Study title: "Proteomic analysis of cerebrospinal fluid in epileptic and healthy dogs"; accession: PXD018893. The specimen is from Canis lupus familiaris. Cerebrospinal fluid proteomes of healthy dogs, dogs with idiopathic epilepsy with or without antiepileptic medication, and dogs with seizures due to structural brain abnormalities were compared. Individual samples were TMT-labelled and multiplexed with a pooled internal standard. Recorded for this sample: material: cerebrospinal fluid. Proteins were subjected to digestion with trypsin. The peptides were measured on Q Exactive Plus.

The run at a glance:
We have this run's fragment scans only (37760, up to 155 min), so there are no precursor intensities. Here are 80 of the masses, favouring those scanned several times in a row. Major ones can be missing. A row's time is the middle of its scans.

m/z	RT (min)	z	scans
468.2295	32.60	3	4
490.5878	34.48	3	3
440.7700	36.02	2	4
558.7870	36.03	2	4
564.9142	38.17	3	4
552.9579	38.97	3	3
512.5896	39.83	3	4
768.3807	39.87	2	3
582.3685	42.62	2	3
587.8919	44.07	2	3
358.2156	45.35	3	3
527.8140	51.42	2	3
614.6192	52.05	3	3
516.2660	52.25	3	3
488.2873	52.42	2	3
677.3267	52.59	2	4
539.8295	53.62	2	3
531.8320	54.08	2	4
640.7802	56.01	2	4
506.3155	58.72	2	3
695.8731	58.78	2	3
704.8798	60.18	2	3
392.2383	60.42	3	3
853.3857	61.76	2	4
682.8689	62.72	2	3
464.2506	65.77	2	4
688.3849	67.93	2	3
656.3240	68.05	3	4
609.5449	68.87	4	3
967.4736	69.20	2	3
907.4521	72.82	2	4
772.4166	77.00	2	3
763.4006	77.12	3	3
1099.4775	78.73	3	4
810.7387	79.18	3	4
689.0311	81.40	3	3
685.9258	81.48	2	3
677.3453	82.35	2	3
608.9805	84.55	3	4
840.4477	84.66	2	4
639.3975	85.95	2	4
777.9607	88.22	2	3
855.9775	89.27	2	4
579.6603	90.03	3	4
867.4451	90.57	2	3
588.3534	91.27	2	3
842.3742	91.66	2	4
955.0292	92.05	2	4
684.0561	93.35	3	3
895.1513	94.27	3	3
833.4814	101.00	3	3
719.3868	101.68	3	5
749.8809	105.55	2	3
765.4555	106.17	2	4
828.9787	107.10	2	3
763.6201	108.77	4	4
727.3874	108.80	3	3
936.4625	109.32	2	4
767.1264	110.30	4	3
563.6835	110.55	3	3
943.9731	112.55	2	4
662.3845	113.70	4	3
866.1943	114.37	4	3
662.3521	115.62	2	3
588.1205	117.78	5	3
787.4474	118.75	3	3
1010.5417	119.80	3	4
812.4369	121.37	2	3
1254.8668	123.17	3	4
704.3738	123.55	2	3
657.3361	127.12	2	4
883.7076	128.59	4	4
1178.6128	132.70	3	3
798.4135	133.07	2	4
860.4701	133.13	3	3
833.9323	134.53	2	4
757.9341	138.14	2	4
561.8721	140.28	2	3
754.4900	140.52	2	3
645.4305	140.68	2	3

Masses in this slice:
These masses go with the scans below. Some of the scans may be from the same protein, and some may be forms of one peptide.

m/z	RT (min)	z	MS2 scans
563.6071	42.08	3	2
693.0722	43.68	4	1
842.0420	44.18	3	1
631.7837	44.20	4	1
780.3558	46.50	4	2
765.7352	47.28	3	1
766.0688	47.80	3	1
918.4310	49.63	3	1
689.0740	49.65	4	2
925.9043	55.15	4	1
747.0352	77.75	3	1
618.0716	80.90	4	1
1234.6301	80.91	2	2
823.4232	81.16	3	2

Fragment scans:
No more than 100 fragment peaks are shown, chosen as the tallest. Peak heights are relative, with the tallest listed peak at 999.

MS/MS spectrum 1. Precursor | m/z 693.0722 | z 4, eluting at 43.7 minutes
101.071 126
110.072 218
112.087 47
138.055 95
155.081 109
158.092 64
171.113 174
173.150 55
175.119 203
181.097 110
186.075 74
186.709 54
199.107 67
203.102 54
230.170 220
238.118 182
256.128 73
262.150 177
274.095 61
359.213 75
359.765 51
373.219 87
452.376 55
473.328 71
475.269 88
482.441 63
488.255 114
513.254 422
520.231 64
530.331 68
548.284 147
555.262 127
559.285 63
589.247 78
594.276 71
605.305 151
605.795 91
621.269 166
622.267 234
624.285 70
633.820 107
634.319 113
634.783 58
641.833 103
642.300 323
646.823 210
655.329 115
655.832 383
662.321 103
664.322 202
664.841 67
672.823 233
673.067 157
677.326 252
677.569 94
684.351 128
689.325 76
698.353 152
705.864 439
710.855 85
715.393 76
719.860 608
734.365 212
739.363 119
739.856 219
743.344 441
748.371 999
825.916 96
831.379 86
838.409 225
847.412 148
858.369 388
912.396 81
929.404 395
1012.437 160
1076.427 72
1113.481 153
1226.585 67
Leading candidate: (tmt)-EEARPPGEGGTQGPTM(ox)ADTEGGHSR
Confidence: confident
Labelled peaks:
101.07 → imm Q
110.07 → imm H
112.09 → imm R-NH3
155.08 → internal PG
158.09 → y1-NH3
171.11 → internal PT-CO
175.12 → y1
181.10 → internal PT-H2O
199.11 → internal PT
230.17 → cleaved tag
238.12 → internal GPT-H2O
256.13 → internal GPT
262.15 → y2
359.21 → b1
488.26 → b2
513.25 → y5
548.28 → b8²⁺
559.29 → b3
589.25 → y11²⁺
605.31 → b10²⁺
624.29 → y6-H2O
642.30 → y6
646.82 → b11-H2O²⁺
655.83 → b11²⁺
710.86 → b12-H2O²⁺
715.39 → b4
719.86 → b12²⁺
739.36 → b13-H2O²⁺
739.86 → b13-NH3²⁺
743.34 → y7
748.37 → b13²⁺
838.41 → b15-H2O²⁺
847.41 → b15²⁺
858.37 → y8
929.40 → y9
1012.44 → y10-CH4SO
1076.43 → y10

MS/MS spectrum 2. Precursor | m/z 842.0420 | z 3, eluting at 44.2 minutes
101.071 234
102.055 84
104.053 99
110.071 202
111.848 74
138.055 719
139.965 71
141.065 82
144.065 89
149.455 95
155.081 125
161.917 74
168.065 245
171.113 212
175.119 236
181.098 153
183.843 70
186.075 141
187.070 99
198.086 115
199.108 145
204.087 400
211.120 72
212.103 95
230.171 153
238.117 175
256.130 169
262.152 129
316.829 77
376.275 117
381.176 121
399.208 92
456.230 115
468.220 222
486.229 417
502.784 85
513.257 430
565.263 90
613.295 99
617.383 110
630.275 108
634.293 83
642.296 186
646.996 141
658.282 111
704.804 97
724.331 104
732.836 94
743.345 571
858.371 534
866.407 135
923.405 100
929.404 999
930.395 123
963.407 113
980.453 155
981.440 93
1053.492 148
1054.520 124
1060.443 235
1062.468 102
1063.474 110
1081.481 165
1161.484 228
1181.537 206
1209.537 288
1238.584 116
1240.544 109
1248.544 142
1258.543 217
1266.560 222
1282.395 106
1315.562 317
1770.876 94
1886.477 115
Compared with scan 1, the neutral mass is about 245.16 Da lighter. Shared peaks include that scan's y1, y2, y5, y6, y7, y8 and y9.
Leading candidate: EEARPPGEGGTQGPTMADTEGGHSR
Confidence: confident
Labelled peaks:
101.07 → imm Q
102.06 → a1
104.05 → imm M
110.07 → imm H
155.08 → internal PG
171.11 → internal PT-CO
175.12 → y1
181.10 → internal PT-H2O
187.07 → internal GE
199.11 → internal PT
238.12 → internal GPT-H2O
256.13 → internal GPT
262.15 → y2
381.18 → internal PPGE
399.21 → y3
456.23 → y4
468.22 → b4-H2O
486.23 → b4
513.26 → y5
565.26 → b5-H2O
642.30 → y6
658.28 → y13²⁺
724.33 → b15-NH3²⁺
732.84 → b15²⁺
743.35 → y7
858.37 → y8
866.41 → b8
923.41 → b9
929.40 → y9
963.41 → b10-NH3
980.45 → b10
1053.49 → a11
1060.44 → y10
1063.47 → b22²⁺
1081.48 → b11
1161.48 → y11
1209.54 → b12
1240.54 → y12-H2O
1248.54 → b13-H2O
1258.54 → y12
1266.56 → b13
1315.56 → y13

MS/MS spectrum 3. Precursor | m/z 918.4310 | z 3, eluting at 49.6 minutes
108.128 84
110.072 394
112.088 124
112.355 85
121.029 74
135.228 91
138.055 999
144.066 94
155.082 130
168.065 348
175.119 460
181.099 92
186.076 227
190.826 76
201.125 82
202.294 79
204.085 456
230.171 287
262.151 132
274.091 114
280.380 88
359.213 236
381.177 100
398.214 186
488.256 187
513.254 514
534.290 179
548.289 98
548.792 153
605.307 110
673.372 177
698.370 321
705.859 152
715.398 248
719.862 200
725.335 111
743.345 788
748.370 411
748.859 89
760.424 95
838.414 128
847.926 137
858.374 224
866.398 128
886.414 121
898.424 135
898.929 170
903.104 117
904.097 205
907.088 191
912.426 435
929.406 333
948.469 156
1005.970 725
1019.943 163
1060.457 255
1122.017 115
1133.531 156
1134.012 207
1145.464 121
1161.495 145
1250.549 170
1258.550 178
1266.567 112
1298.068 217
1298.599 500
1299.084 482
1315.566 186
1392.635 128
Compared with scan 2, this peptide measures about 229.17 Da heavier. Recurring here: scan 2's y5, y7, y8, y9, y10, y11, y12 and y13. Moved by the same mass: that scan's b4 to 715.40.
Leading candidate: (tmt)-EEARPPGEGGTQGPTMADTEGGHSR
Confidence: confident
Labelled peaks:
110.07 → imm H
112.09 → imm R-NH3
155.08 → internal PG
175.12 → y1
230.17 → cleaved tag
262.15 → y2
359.21 → b1
381.18 → internal PPGE
398.21 → b5-NH3²⁺
488.26 → b2
513.25 → y5
548.29 → b8²⁺
605.31 → b10²⁺
698.37 → b4-NH3
715.40 → b4
719.86 → b12²⁺
725.34 → y7-H2O
743.35 → y7
748.37 → b13²⁺
838.41 → b15-H2O²⁺
858.37 → y8
912.43 → p-H2O³⁺
929.41 → y9
948.47 → b17²⁺
1005.97 → b18²⁺
1019.94 → y21²⁺
1060.46 → y10
1133.53 → y23²⁺
1161.50 → y11
1258.55 → y12
1315.57 → y13

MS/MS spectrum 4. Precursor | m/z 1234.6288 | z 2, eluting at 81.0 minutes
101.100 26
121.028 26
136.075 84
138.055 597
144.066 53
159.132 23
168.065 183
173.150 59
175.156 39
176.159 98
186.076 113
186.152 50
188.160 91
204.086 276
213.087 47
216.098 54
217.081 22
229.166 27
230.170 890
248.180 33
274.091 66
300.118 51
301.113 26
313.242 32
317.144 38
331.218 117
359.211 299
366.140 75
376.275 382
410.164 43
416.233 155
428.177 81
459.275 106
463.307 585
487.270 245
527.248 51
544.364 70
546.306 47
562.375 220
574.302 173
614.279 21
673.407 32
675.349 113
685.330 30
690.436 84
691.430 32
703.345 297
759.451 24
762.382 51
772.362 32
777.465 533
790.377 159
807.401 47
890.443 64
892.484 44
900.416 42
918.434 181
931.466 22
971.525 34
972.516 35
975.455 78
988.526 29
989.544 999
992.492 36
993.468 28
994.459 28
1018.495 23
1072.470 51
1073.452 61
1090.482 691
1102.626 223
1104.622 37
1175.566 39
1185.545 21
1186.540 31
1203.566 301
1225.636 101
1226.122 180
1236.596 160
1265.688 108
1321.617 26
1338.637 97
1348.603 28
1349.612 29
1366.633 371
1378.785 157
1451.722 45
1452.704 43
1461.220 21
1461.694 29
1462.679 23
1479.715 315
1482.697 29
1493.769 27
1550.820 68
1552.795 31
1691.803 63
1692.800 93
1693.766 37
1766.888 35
Leading candidate: (tmt)-EGASESQGDLYLPDSQVSK(tmt)
Confidence: confident
Labelled peaks:
136.08 → imm Y
213.09 → internal PD
216.10 → internal SQ
217.08 → internal SE
230.17 → cleaved tag
300.12 → internal PDS
301.11 → internal QGD
331.22 → a1
359.21 → b1
376.28 → y1
416.23 → b2
428.18 → internal PDSQ
459.28 → a3
463.31 → y2
487.27 → b3
527.25 → internal PDSQV
544.36 → y3-H2O
546.31 → a4
562.38 → y3
574.30 → b4
614.28 → internal PDSQVS
673.41 → y4-NH3
675.35 → a5
685.33 → b5-H2O
690.44 → y4
703.35 → b5
759.45 → y5-H2O
762.38 → a6
772.36 → b6-H2O
777.47 → y5
790.38 → b6
890.44 → a7
892.48 → y6
900.42 → b7-H2O
918.43 → b7
972.52 → y7-NH3
975.46 → b8
989.54 → y7
1018.50 → y17-NH3²⁺
1072.47 → b9-H2O
1073.45 → b9-NH3
1090.48 → b9
1102.63 → y8
1175.57 → a10
1185.55 → b10-H2O
1186.54 → b10-NH3
1203.57 → b10
1226.12 → p-NH3²⁺
1265.69 → y9
1338.64 → a11
1349.61 → b11-NH3
1366.63 → b11
1378.79 → y10
1451.72 → a12
1461.69 → b12-H2O
1462.68 → b12-NH3
1479.72 → b12
1550.82 → y12
1691.80 → b14
1692.80 → b14+i

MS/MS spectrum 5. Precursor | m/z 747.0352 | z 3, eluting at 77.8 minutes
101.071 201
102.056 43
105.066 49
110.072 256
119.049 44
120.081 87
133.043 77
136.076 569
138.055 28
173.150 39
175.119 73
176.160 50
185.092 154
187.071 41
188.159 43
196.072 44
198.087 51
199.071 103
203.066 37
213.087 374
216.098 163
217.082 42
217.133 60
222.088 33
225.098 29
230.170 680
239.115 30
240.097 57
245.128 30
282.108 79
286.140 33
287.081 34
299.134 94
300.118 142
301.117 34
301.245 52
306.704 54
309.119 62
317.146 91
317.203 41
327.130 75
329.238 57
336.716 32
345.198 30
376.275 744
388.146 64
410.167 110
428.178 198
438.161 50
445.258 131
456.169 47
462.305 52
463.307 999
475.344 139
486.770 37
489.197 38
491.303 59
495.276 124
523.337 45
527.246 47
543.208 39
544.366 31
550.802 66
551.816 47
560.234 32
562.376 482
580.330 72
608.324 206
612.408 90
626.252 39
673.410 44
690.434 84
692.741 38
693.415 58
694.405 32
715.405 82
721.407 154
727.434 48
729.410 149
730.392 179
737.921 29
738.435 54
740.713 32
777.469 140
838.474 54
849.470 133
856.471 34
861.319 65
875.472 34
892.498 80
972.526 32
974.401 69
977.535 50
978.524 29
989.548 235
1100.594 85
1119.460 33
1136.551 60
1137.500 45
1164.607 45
Relative to scan 4, the neutral mass is about 229.16 Da lighter. Recurring here: that scan's y1, y2, y3, y4, y5, y6 and y7. Shifted by that mass: scan 4's b2 to 187.07, b9 to 861.32, b10 to 974.40.
Leading candidate: EGASESQGDLYLPDSQVSK(tmt)
Confidence: confident
Labelled peaks:
101.07 → imm Q
102.06 → a1
136.08 → imm Y
187.07 → b2
198.09 → internal GAS-H2O
216.10 → internal GAS
230.17 → cleaved tag
240.10 → b3-H2O
282.11 → internal PDS-H2O
286.14 → internal GDL
300.12 → internal PDS
327.13 → b4-H2O
336.72 → y4-H2O²⁺
376.28 → y1
388.15 → internal SQGD
428.18 → internal PDSQ
456.17 → b5-H2O
463.31 → y2
495.28 → y7²⁺
527.25 → internal PDSQV
543.21 → b6-H2O
544.37 → y3-H2O
551.82 → y8²⁺
562.38 → y3
673.41 → y4-NH3
690.43 → y4
777.47 → y5
861.32 → b9
875.47 → y6-NH3
892.50 → y6
972.53 → y7-NH3
974.40 → b10
989.55 → y7
1119.46 → b11-H2O

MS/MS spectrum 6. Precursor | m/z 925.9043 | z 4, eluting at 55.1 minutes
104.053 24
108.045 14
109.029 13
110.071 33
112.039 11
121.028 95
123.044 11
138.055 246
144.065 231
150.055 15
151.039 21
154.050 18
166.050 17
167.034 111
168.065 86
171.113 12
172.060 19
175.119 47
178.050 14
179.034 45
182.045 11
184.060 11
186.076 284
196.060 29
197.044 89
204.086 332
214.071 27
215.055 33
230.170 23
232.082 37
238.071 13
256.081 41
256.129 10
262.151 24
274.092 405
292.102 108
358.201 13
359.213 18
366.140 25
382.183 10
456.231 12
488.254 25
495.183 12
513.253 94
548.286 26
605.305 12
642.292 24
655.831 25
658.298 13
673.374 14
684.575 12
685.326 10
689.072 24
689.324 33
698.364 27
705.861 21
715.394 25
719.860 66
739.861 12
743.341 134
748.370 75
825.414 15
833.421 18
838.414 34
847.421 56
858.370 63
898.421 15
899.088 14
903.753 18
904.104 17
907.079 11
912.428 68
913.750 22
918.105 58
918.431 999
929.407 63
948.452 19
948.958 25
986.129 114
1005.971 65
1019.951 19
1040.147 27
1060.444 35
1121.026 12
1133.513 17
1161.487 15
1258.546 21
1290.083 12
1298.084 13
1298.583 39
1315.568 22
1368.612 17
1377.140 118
Leading candidate: (tmt)-EEARPPGEGGTQGPTMADTEGGHSR with O-linked sugar of composition HexNAc1Hex1NeuAc2 (+947.323 Da); the site is not settled
Confidence: fairly confident
Labelled peaks:
104.05 → imm M
110.07 → imm H
138.06 → ox HexNAc fragment
144.07 → ox HexNAc fragment
168.07 → ox HexNAc-2H2O
175.12 → y1
186.08 → ox HexNAc-H2O
204.09 → ox HexNAc
230.17 → cleaved tag
256.13 → internal GPT
262.15 → y2
274.09 → ox NeuAc-H2O
292.10 → ox NeuAc
358.20 → b4²⁺
359.21 → b1
366.14 → ox HexHexNAc
382.18 → y3-NH3
456.23 → y4
488.25 → b2
513.25 → y5
548.29 → b8²⁺
605.31 → b10²⁺
642.29 → y6
655.83 → b11²⁺
689.07 → Y0⁴⁺
689.32 → Y0⁴⁺+i
698.36 → b4-NH3
715.39 → b4
719.86 → b12²⁺
739.86 → b13-NH3²⁺
743.34 → y7
748.37 → b13²⁺
838.41 → b15-H2O²⁺
847.42 → b15²⁺
858.37 → y8
918.43 → Y0³⁺
929.41 → y9
948.45 → b17²⁺
948.96 → b17²⁺+i
986.13 → Y1³⁺
1005.97 → b18²⁺
1019.95 → y21²⁺
1060.44 → y10
1121.03 → b20²⁺
1133.51 → y23²⁺
1161.49 → y11
1258.55 → y12
1290.08 → b24²⁺
1315.57 → y13
1377.14 → Y0²⁺

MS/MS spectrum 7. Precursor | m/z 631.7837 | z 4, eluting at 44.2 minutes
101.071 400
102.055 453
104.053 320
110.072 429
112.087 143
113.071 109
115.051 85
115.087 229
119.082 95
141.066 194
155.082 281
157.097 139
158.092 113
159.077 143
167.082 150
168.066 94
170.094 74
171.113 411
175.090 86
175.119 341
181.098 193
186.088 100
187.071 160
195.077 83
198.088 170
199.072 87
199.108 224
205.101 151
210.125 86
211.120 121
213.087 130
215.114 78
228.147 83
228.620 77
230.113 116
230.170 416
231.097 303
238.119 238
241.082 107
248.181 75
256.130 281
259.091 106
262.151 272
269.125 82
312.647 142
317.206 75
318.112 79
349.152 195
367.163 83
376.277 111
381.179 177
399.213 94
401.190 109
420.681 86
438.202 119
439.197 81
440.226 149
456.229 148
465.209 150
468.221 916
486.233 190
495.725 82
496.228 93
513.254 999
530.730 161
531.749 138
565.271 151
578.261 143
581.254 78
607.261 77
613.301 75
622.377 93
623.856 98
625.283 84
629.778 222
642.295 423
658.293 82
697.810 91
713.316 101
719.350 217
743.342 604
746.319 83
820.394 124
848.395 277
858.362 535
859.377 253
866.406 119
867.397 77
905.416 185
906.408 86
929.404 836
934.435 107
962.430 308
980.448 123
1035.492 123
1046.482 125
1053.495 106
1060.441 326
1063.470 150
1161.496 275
The same neutral mass as scan 2, at another charge and at about the same time. Recurring here: that scan's y5, y6, y7, y8, y9, y10, y11 and y13²⁺.
Leading candidate: EEARPPGEGGTQGPTMADTEGGHSR
Confidence: confident
Labelled peaks:
101.07 → imm Q
102.06 → a1
104.05 → imm M
110.07 → imm H
112.09 → imm R-NH3
115.05 → internal GG
141.07 → internal GT-H2O
155.08 → internal PG
158.09 → y1-NH3
159.08 → internal GT
171.11 → internal PT-CO
175.12 → y1
181.10 → internal PT-H2O
186.09 → internal QG
187.07 → internal GE
199.11 → internal PT
228.15 → internal AR
228.62 → y4²⁺
230.11 → internal TQ
231.10 → a2
238.12 → internal GPT-H2O
241.08 → b2-H2O
256.13 → internal GPT
259.09 → b2
262.15 → y2
312.65 → y6-H2O²⁺
318.11 → internal MAD
381.18 → internal PPGE
399.21 → y3
420.68 → y8-H2O²⁺
438.20 → internal PPGEG
439.20 → y13³⁺
456.23 → y4
465.21 → y9²⁺
468.22 → b4-H2O
486.23 → b4
496.23 → y5-NH3
513.25 → y5
530.73 → y10²⁺
565.27 → b5-H2O
581.25 → y11²⁺
625.28 → b13-NH3²⁺
629.78 → y12²⁺
642.30 → y6
658.29 → y13²⁺
713.32 → y14-H2O²⁺
719.35 → b7-H2O
743.34 → y7
848.40 → b8-H2O
858.36 → y8
866.41 → b8
905.42 → b9-H2O
906.41 → b9-NH3
929.40 → y9
962.43 → b10-H2O
980.45 → b10
1060.44 → y10
1063.47 → b22²⁺
1161.50 → y11

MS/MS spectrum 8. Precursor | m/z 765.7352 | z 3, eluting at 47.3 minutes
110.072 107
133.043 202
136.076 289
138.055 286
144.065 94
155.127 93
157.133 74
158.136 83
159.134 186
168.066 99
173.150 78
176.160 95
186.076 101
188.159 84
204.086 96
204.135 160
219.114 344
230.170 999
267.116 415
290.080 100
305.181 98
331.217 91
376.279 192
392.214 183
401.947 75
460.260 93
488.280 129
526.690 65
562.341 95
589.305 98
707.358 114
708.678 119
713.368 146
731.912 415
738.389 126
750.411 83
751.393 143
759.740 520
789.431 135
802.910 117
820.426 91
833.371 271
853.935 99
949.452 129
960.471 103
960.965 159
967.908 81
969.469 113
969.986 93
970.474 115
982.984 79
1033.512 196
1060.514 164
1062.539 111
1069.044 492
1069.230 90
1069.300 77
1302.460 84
Leading candidate: (tmt)-TEEEDRK(tmt)EEEGEK(tmt)
Confidence: confident
Labelled peaks:
230.17 → cleaved tag
331.22 → b1
376.28 → y1
460.26 → b2
562.34 → y3
589.31 → b3
731.91 → y8²⁺
738.39 → b8²⁺
759.74 → p-H2O³⁺
789.43 → y9²⁺
802.91 → b9²⁺
820.43 → y5
833.37 → b5
853.94 → y10²⁺
949.45 → y6
960.47 → b12²⁺
960.97 → b12²⁺+i
982.98 → y12²⁺

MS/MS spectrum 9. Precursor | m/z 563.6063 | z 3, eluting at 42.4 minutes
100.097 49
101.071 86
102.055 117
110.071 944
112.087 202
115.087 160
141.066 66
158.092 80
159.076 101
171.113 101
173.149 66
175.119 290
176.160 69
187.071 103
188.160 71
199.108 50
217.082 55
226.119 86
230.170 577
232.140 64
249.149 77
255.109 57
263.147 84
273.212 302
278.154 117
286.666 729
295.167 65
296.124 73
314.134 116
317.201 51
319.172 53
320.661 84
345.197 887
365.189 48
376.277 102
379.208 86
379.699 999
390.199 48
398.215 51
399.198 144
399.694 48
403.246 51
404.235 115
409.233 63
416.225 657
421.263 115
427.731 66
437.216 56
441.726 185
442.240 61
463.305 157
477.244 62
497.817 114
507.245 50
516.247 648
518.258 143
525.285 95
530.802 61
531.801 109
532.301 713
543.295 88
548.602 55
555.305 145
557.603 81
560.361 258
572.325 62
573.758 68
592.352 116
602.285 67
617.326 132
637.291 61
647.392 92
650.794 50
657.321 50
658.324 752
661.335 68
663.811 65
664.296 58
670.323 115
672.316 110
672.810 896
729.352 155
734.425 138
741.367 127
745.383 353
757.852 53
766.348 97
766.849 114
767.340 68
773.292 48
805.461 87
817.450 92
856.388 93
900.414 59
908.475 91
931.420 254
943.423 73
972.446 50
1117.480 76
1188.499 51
Leading candidate: (tmt)-DPTDASDAN(deam)RPSGR
Confidence: confident
Labelled peaks:
112.09 → imm R-NH3
141.07 → internal AS-H2O
158.09 → y1-NH3
159.08 → internal AS
171.11 → internal PT-CO
175.12 → y1
187.07 → internal DA
199.11 → internal PT
217.08 → internal TD
230.17 → cleaved tag
232.14 → y2
278.15 → y5-NH3²⁺
286.67 → y5²⁺
296.12 → internal PTD-H2O
314.13 → internal PTD
317.20 → a1
319.17 → y3
345.20 → b1
379.70 → y7²⁺
398.22 → y4-H2O
399.20 → y4-NH3
416.23 → y4
437.22 → y8²⁺
507.25 → y10-H2O²⁺
516.25 → y10²⁺
525.29 → b3-H2O
543.30 → b3
555.31 → y5-NH3
557.60 → p-H2O³⁺
572.33 → y5
573.76 → y11²⁺
637.29 → b10²⁺
658.32 → b4
664.30 → y13-NH3²⁺
670.32 → y6-NH3
672.81 → y13²⁺
741.37 → y7-NH3
757.85 → b13²⁺
856.39 → y8-NH3
931.42 → b7
943.42 → y9-NH3
1117.48 → b9

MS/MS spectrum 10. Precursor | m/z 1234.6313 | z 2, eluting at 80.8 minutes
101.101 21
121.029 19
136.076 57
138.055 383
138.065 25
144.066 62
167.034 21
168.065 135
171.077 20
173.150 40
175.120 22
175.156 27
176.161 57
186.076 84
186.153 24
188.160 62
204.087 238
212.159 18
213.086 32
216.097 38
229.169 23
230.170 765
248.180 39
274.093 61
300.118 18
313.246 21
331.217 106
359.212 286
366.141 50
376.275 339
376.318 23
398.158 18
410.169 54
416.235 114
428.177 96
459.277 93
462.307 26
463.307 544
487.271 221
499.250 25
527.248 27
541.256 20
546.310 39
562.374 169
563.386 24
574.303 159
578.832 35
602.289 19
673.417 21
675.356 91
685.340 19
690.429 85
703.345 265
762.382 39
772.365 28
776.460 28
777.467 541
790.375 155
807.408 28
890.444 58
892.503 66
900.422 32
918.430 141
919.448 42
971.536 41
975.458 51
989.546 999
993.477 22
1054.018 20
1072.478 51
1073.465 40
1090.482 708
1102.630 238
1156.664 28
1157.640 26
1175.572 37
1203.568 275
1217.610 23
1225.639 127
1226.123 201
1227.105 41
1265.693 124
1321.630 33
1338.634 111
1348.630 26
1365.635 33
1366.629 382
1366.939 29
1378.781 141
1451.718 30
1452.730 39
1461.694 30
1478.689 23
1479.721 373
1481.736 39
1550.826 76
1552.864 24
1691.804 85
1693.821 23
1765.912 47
The same precursor as scan 4 and at about the same time. Shared peaks include that scan's y3, y4, y5, y7, y8, y9, y10 and y12.
Leading candidate: (tmt)-EGASESQGDLYLPDSQVSK(tmt)
Confidence: confident
Labelled peaks:
136.08 → imm Y
213.09 → internal PD
216.10 → internal SQ
230.17 → cleaved tag
300.12 → internal PDS
331.22 → a1
359.21 → b1
376.28 → y1
416.24 → b2
428.18 → internal PDSQ
459.28 → a3
463.31 → y2
487.27 → b3
527.25 → internal PDSQV
546.31 → a4
562.37 → y3
574.30 → b4
685.34 → b5-H2O
690.43 → y4
703.35 → b5
762.38 → a6
772.37 → b6-H2O
777.47 → y5
790.38 → b6
890.44 → a7
900.42 → b7-H2O
918.43 → b7
971.54 → y7-H2O
975.46 → b8
989.55 → y7
1072.48 → b9-H2O
1073.47 → b9-NH3
1090.48 → b9
1102.63 → y8
1175.57 → a10
1203.57 → b10
1226.12 → p-NH3²⁺
1265.69 → y9
1338.63 → a11
1348.63 → b11-H2O
1366.63 → b11
1378.78 → y10
1451.72 → a12
1452.73 → a12+i
1461.69 → b12-H2O
1479.72 → b12
1550.83 → y12
1691.80 → b14
1765.91 → y14

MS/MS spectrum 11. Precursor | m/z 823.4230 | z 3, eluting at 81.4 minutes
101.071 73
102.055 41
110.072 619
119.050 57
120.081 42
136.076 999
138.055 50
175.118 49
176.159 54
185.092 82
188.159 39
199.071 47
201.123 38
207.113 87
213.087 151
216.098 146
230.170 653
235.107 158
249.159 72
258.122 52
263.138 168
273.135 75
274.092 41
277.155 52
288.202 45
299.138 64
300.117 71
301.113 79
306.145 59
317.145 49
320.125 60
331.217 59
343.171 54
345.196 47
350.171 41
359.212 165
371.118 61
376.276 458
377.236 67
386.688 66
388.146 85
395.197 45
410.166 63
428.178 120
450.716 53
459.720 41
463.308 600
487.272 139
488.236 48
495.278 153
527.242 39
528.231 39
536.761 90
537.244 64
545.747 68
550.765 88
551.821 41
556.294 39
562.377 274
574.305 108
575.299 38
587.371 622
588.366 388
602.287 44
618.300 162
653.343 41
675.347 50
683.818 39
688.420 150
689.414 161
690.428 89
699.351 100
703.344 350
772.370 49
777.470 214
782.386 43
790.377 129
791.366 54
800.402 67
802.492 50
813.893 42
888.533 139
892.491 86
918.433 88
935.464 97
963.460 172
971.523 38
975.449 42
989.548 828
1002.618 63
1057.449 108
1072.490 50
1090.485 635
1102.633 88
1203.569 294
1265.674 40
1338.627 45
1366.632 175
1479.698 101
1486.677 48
Same neutral mass as scan 10, at another charge. The peaks in common include scan 10's b12, y1, y2, y3, y4, y5, y7 and y8.
Leading candidate: (tmt)-EGASESQGDLYLPDSQVSK(tmt)
Confidence: confident
Labelled peaks:
101.07 → imm Q
102.06 → imm E
136.08 → imm Y
185.09 → internal PD-CO
213.09 → internal PD
216.10 → internal SQ
230.17 → cleaved tag
249.16 → internal LY-CO
277.16 → internal LY
300.12 → internal PDS
301.11 → internal QGD
331.22 → a1
359.21 → b1
376.28 → y1
388.15 → internal SQGD
428.18 → internal PDSQ
463.31 → y2
487.27 → b3
495.28 → y7²⁺
527.24 → internal PDSQV
551.82 → y8²⁺
556.29 → b4-H2O
562.38 → y3
574.31 → b4
675.35 → a5
690.43 → y4
703.34 → b5
772.37 → b6-H2O
777.47 → y5
790.38 → b6
892.49 → y6
918.43 → b7
971.52 → y7-H2O
975.45 → b8
989.55 → y7
1072.49 → b9-H2O
1090.49 → b9
1102.63 → y8
1203.57 → b10
1366.63 → b11
1479.70 → b12

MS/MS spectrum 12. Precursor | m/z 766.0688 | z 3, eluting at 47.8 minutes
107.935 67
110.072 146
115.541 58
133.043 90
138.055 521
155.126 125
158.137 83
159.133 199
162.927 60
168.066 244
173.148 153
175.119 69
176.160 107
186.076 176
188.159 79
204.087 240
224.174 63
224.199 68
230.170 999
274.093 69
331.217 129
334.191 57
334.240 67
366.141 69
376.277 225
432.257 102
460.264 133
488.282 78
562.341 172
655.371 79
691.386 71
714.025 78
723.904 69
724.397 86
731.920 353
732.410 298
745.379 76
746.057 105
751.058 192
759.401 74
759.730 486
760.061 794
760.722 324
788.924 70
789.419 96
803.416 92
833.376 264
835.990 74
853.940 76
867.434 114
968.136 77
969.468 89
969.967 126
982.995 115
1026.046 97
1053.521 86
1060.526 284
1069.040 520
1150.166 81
Leading candidate: (tmt)-TEEEDRK(tmt)EEEGEK(tmt) via the M+1 peak
Confidence: confident
Labelled peaks:
230.17 → cleaved tag
331.22 → b1
376.28 → y1
460.26 → b2
562.34 → y3
691.39 → y4
731.92 → y8²⁺
759.73 → p-H2O³⁺
760.06 → p-NH3³⁺
833.38 → b5
853.94 → y10²⁺
867.43 → b10²⁺
983.00 → y12²⁺

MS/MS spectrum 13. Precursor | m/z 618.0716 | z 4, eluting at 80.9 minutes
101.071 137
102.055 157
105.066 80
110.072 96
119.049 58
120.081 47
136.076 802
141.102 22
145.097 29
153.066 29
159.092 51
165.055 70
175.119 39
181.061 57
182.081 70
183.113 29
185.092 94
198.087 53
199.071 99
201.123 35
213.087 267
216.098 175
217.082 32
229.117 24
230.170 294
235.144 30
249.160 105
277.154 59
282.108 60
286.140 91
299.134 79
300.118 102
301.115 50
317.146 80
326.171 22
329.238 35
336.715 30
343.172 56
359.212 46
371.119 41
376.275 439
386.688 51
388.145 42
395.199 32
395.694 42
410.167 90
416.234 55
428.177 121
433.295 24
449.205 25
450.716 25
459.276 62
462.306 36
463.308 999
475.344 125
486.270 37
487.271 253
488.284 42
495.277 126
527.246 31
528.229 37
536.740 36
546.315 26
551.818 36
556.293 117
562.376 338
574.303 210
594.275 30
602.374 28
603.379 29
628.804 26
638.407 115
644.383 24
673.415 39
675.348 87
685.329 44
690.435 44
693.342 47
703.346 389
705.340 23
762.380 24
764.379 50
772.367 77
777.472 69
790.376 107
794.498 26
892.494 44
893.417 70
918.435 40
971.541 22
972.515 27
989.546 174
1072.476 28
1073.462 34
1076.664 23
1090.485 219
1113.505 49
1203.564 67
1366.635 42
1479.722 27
Leading candidate: (tmt)-EGASESQGDLYLPDSQVSK(tmt) via the M+1 peak
Confidence: confident
Labelled peaks:
101.07 → imm Q
102.06 → imm E
136.08 → imm Y
185.09 → internal PD-CO
198.09 → internal SQ-H2O
199.07 → internal SE-H2O
201.12 → internal DL-CO
213.09 → internal PD
216.10 → internal SQ
217.08 → internal SE
229.12 → internal DL
230.17 → cleaved tag
249.16 → internal LY-CO
277.15 → internal LY
282.11 → internal PDS-H2O
286.14 → internal GDL
300.12 → internal PDS
301.12 → internal QGD
326.17 → internal LPD
336.72 → y4-H2O²⁺
359.21 → b1
376.28 → y1
388.15 → internal SQGD
416.23 → b2
428.18 → internal PDSQ
449.21 → internal GDLY
459.28 → a3
463.31 → y2
486.27 → y7-H2O²⁺
487.27 → b3
495.28 → y7²⁺
527.25 → internal PDSQV
551.82 → y8²⁺
556.29 → b4-H2O
562.38 → y3
574.30 → b4
675.35 → a5
685.33 → b5-H2O
690.44 → y4
703.35 → b5
762.38 → a6
772.37 → b6-H2O
777.47 → y5
790.38 → b6
892.49 → y6
918.44 → b7
971.54 → y7-H2O
972.52 → y7-NH3
989.55 → y7
1072.48 → b9-H2O
1073.46 → b9-NH3
1090.49 → b9
1203.56 → b10
1366.64 → b11
1479.72 → b12

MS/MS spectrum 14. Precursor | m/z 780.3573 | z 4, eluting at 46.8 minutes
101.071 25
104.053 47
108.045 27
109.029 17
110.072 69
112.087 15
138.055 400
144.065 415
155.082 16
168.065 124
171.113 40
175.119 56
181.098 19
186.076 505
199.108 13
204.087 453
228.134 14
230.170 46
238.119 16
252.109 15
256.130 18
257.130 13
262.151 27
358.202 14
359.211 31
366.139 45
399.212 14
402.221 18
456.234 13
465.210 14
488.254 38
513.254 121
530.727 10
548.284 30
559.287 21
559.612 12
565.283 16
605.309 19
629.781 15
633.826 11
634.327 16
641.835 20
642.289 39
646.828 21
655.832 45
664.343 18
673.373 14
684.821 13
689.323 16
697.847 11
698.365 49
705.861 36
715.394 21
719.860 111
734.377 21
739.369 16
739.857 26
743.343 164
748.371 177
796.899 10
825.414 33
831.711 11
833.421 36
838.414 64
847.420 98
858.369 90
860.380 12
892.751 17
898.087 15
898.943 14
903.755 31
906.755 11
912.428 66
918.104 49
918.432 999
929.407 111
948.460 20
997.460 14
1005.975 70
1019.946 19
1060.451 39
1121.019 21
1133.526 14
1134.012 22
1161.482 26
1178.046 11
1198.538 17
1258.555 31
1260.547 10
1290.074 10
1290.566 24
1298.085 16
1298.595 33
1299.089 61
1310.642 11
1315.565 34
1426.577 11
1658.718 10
Leading candidate: (tmt)-EEARPPGEGGTQGPTMADTEGGHSR, carrying O-linked sugar of composition HexNAc1Hex1 (+365.132 Da) at an undetermined site
Confidence: fairly confident
Labelled peaks:
101.07 → imm Q
104.05 → imm M
110.07 → imm H
112.09 → imm R-NH3
138.06 → ox HexNAc fragment
144.07 → ox HexNAc fragment
155.08 → internal PG
168.07 → ox HexNAc-2H2O
171.11 → internal PT-CO
175.12 → y1
181.10 → internal PT-H2O
186.08 → ox HexNAc-H2O
199.11 → internal PT
204.09 → ox HexNAc
230.17 → cleaved tag
238.12 → internal GPT-H2O
252.11 → internal GGH
256.13 → internal GPT
257.13 → y5²⁺
262.15 → y2
358.20 → b4²⁺
359.21 → b1
366.14 → ox HexHexNAc
399.21 → y3
456.23 → y4
465.21 → y9²⁺
488.25 → b2
513.25 → y5
530.73 → y10²⁺
548.28 → b8²⁺
559.29 → b3
605.31 → b10²⁺
629.78 → y12²⁺
642.29 → y6
646.83 → b11-H2O²⁺
655.83 → b11²⁺
698.37 → b4-NH3
715.39 → b4
719.86 → b12²⁺
739.37 → b13-H2O²⁺
739.86 → b13-NH3²⁺
743.34 → y7
748.37 → b13²⁺
796.90 → b14²⁺
838.41 → b15-H2O²⁺
847.42 → b15²⁺
858.37 → y8
860.38 → b24³⁺
918.43 → Y0³⁺
929.41 → y9
948.46 → b17²⁺
997.46 → b18-NH3²⁺
1005.98 → b18²⁺
1019.95 → y21²⁺
1060.45 → y10
1121.02 → b20²⁺
1133.53 → y23²⁺
1161.48 → y11
1178.05 → b22²⁺
1258.56 → y12
1290.07 → b24²⁺
1290.57 → b24²⁺+i
1310.64 → b11
1315.57 → y13
1658.72 → y17

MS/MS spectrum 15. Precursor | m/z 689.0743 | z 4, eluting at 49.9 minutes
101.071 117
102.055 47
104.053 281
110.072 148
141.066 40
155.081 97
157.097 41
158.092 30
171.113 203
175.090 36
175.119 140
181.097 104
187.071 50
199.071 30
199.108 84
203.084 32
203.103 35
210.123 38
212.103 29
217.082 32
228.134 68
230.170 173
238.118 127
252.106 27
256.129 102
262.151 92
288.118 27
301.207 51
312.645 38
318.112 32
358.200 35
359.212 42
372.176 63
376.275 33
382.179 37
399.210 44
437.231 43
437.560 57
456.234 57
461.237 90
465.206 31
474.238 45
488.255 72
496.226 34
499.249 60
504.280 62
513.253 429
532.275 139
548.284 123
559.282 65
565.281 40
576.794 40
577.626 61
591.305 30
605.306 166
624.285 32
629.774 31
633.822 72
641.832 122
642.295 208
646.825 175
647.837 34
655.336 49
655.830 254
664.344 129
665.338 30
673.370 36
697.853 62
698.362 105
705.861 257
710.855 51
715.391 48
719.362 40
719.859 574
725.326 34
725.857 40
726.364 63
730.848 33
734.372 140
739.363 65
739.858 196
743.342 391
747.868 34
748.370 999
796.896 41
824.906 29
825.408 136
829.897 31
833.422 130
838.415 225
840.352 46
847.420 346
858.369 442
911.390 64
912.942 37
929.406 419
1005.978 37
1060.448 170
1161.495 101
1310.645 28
The same neutral mass as scan 3, in a different charge state and at about the same time. Shared peaks include scan 3's y1, y2, y5, y7, y8, y9, y10 and y11.
Leading candidate: (tmt)-EEARPPGEGGTQGPTMADTEGGHSR
Confidence: confident
Labelled peaks:
101.07 → imm Q
102.06 → imm E
104.05 → imm M
110.07 → imm H
155.08 → internal PG
158.09 → y1-NH3
171.11 → internal PT-CO
175.09 → internal MA-CO
175.12 → y1
181.10 → internal PT-H2O
187.07 → internal GE
199.07 → internal DT-H2O
199.11 → internal PT
203.08 → internal MA
217.08 → internal DT
230.17 → cleaved tag
238.12 → internal GPT-H2O
252.11 → internal GGH
256.13 → internal GPT
262.15 → y2
288.12 → internal ADT
312.65 → y6-H2O²⁺
318.11 → internal MAD
358.20 → b4²⁺
359.21 → b1
372.18 → y7²⁺
382.18 → y3-NH3
399.21 → y3
456.23 → y4
465.21 → y9²⁺
488.26 → b2
496.23 → y5-NH3
513.25 → y5
548.28 → b8²⁺
576.79 → b9²⁺
605.31 → b10²⁺
624.29 → y6-H2O
629.77 → y12²⁺
642.30 → y6
646.83 → b11-H2O²⁺
655.83 → b11²⁺
698.36 → b4-NH3
710.86 → b12-H2O²⁺
715.39 → b4
719.86 → b12²⁺
725.33 → y7-H2O
739.36 → b13-H2O²⁺
739.86 → b13-NH3²⁺
743.34 → y7
748.37 → b13²⁺
796.90 → b14²⁺
838.42 → b15-H2O²⁺
840.35 → y8-H2O
847.42 → b15²⁺
858.37 → y8
911.39 → y9-H2O
912.94 → b16²⁺
929.41 → y9
1005.98 → b18²⁺
1060.45 → y10
1161.50 → y11
1310.65 → b11

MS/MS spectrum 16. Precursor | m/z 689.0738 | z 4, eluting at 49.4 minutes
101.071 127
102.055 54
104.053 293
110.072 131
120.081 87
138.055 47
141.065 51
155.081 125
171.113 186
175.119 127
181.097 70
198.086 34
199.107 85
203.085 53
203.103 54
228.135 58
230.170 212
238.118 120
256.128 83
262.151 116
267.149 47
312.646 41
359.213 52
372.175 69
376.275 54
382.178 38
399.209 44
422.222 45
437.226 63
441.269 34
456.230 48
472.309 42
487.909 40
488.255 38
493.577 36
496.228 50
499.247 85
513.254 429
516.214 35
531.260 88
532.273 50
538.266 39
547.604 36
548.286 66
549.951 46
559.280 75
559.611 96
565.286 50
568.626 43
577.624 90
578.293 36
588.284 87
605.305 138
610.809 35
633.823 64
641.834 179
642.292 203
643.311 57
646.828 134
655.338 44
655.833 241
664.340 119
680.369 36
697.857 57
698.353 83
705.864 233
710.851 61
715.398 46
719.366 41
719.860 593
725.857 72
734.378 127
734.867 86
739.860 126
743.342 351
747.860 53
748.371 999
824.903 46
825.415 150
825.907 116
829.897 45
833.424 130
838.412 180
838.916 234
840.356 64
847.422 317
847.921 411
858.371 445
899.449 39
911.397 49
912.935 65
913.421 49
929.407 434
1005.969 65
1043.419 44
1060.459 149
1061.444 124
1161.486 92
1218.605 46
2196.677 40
Same precursor as scan 15. Shared peaks include scan 15's y5, y6, y7, y7²⁺, y8, y9, y10 and y11.
Leading candidate: (tmt)-EEARPPGEGGTQGPTMADTEGGHSR
Confidence: confident
Labelled peaks:
101.07 → imm Q
102.06 → imm E
104.05 → imm M
110.07 → imm H
155.08 → internal PG
171.11 → internal PT-CO
175.12 → y1
181.10 → internal PT-H2O
199.11 → internal PT
203.09 → internal MA
230.17 → cleaved tag
238.12 → internal GPT-H2O
256.13 → internal GPT
262.15 → y2
312.65 → y6-H2O²⁺
359.21 → b1
372.18 → y7²⁺
382.18 → y3-NH3
399.21 → y3
456.23 → y4
488.26 → b2
496.23 → y5-NH3
513.25 → y5
516.21 → internal PTMAD
548.29 → b8²⁺
605.31 → b10²⁺
642.29 → y6
646.83 → b11-H2O²⁺
655.83 → b11²⁺
710.85 → b12-H2O²⁺
715.40 → b4
719.86 → b12²⁺
739.86 → b13-NH3²⁺
743.34 → y7
748.37 → b13²⁺
838.41 → b15-H2O²⁺
838.92 → b15-NH3²⁺
840.36 → y8-H2O
847.42 → b15²⁺
847.92 → b15²⁺+i
858.37 → y8
911.40 → y9-H2O
912.94 → b16²⁺
929.41 → y9
1005.97 → b18²⁺
1043.42 → y10-NH3
1060.46 → y10
1161.49 → y11

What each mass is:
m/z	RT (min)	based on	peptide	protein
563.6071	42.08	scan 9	(tmt)-DPTDASDAN(deam)RPSGR	SHLD1
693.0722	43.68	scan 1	(tmt)-EEARPPGEGGTQGPTM(ox)ADTEGGHSR	SHLD1
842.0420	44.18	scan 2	EEARPPGEGGTQGPTMADTEGGHSR	SHLD1
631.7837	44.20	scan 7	EEARPPGEGGTQGPTMADTEGGHSR	SHLD1
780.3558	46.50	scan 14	(tmt)-EEARPPGEGGTQGPTMADTEGGHSR + O-linked sugar of composition HexNAc1Hex1 (+365.132 Da) (site open)	SHLD1
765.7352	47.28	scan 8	(tmt)-TEEEDRK(tmt)EEEGEK(tmt)	SHLD1
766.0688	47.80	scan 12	(tmt)-TEEEDRK(tmt)EEEGEK(tmt) via the M+1 peak	SHLD1
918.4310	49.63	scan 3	(tmt)-EEARPPGEGGTQGPTMADTEGGHSR	SHLD1
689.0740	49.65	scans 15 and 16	(tmt)-EEARPPGEGGTQGPTMADTEGGHSR	SHLD1
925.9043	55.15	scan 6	(tmt)-EEARPPGEGGTQGPTMADTEGGHSR with O-linked sugar of composition HexNAc1Hex1NeuAc2 (+947.323 Da); the site is not settled	SHLD1
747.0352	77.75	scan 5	EGASESQGDLYLPDSQVSK(tmt)	SHLD1
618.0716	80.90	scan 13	(tmt)-EGASESQGDLYLPDSQVSK(tmt) via the M+1 peak	SHLD1
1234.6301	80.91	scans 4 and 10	(tmt)-EGASESQGDLYLPDSQVSK(tmt)	SHLD1
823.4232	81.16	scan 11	(tmt)-EGASESQGDLYLPDSQVSK(tmt)	SHLD1

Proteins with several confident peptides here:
- Scans 1, 2, 3, 4, 5, 6, 7, 8, 9, 10, 11, 12, 13, 14, 15 and 16: 4 peptides of Secretogranin-1 (SHLD1, A0A8C0QEE4). These scans cover residues 215-272 and 282-294 of its 796 residues.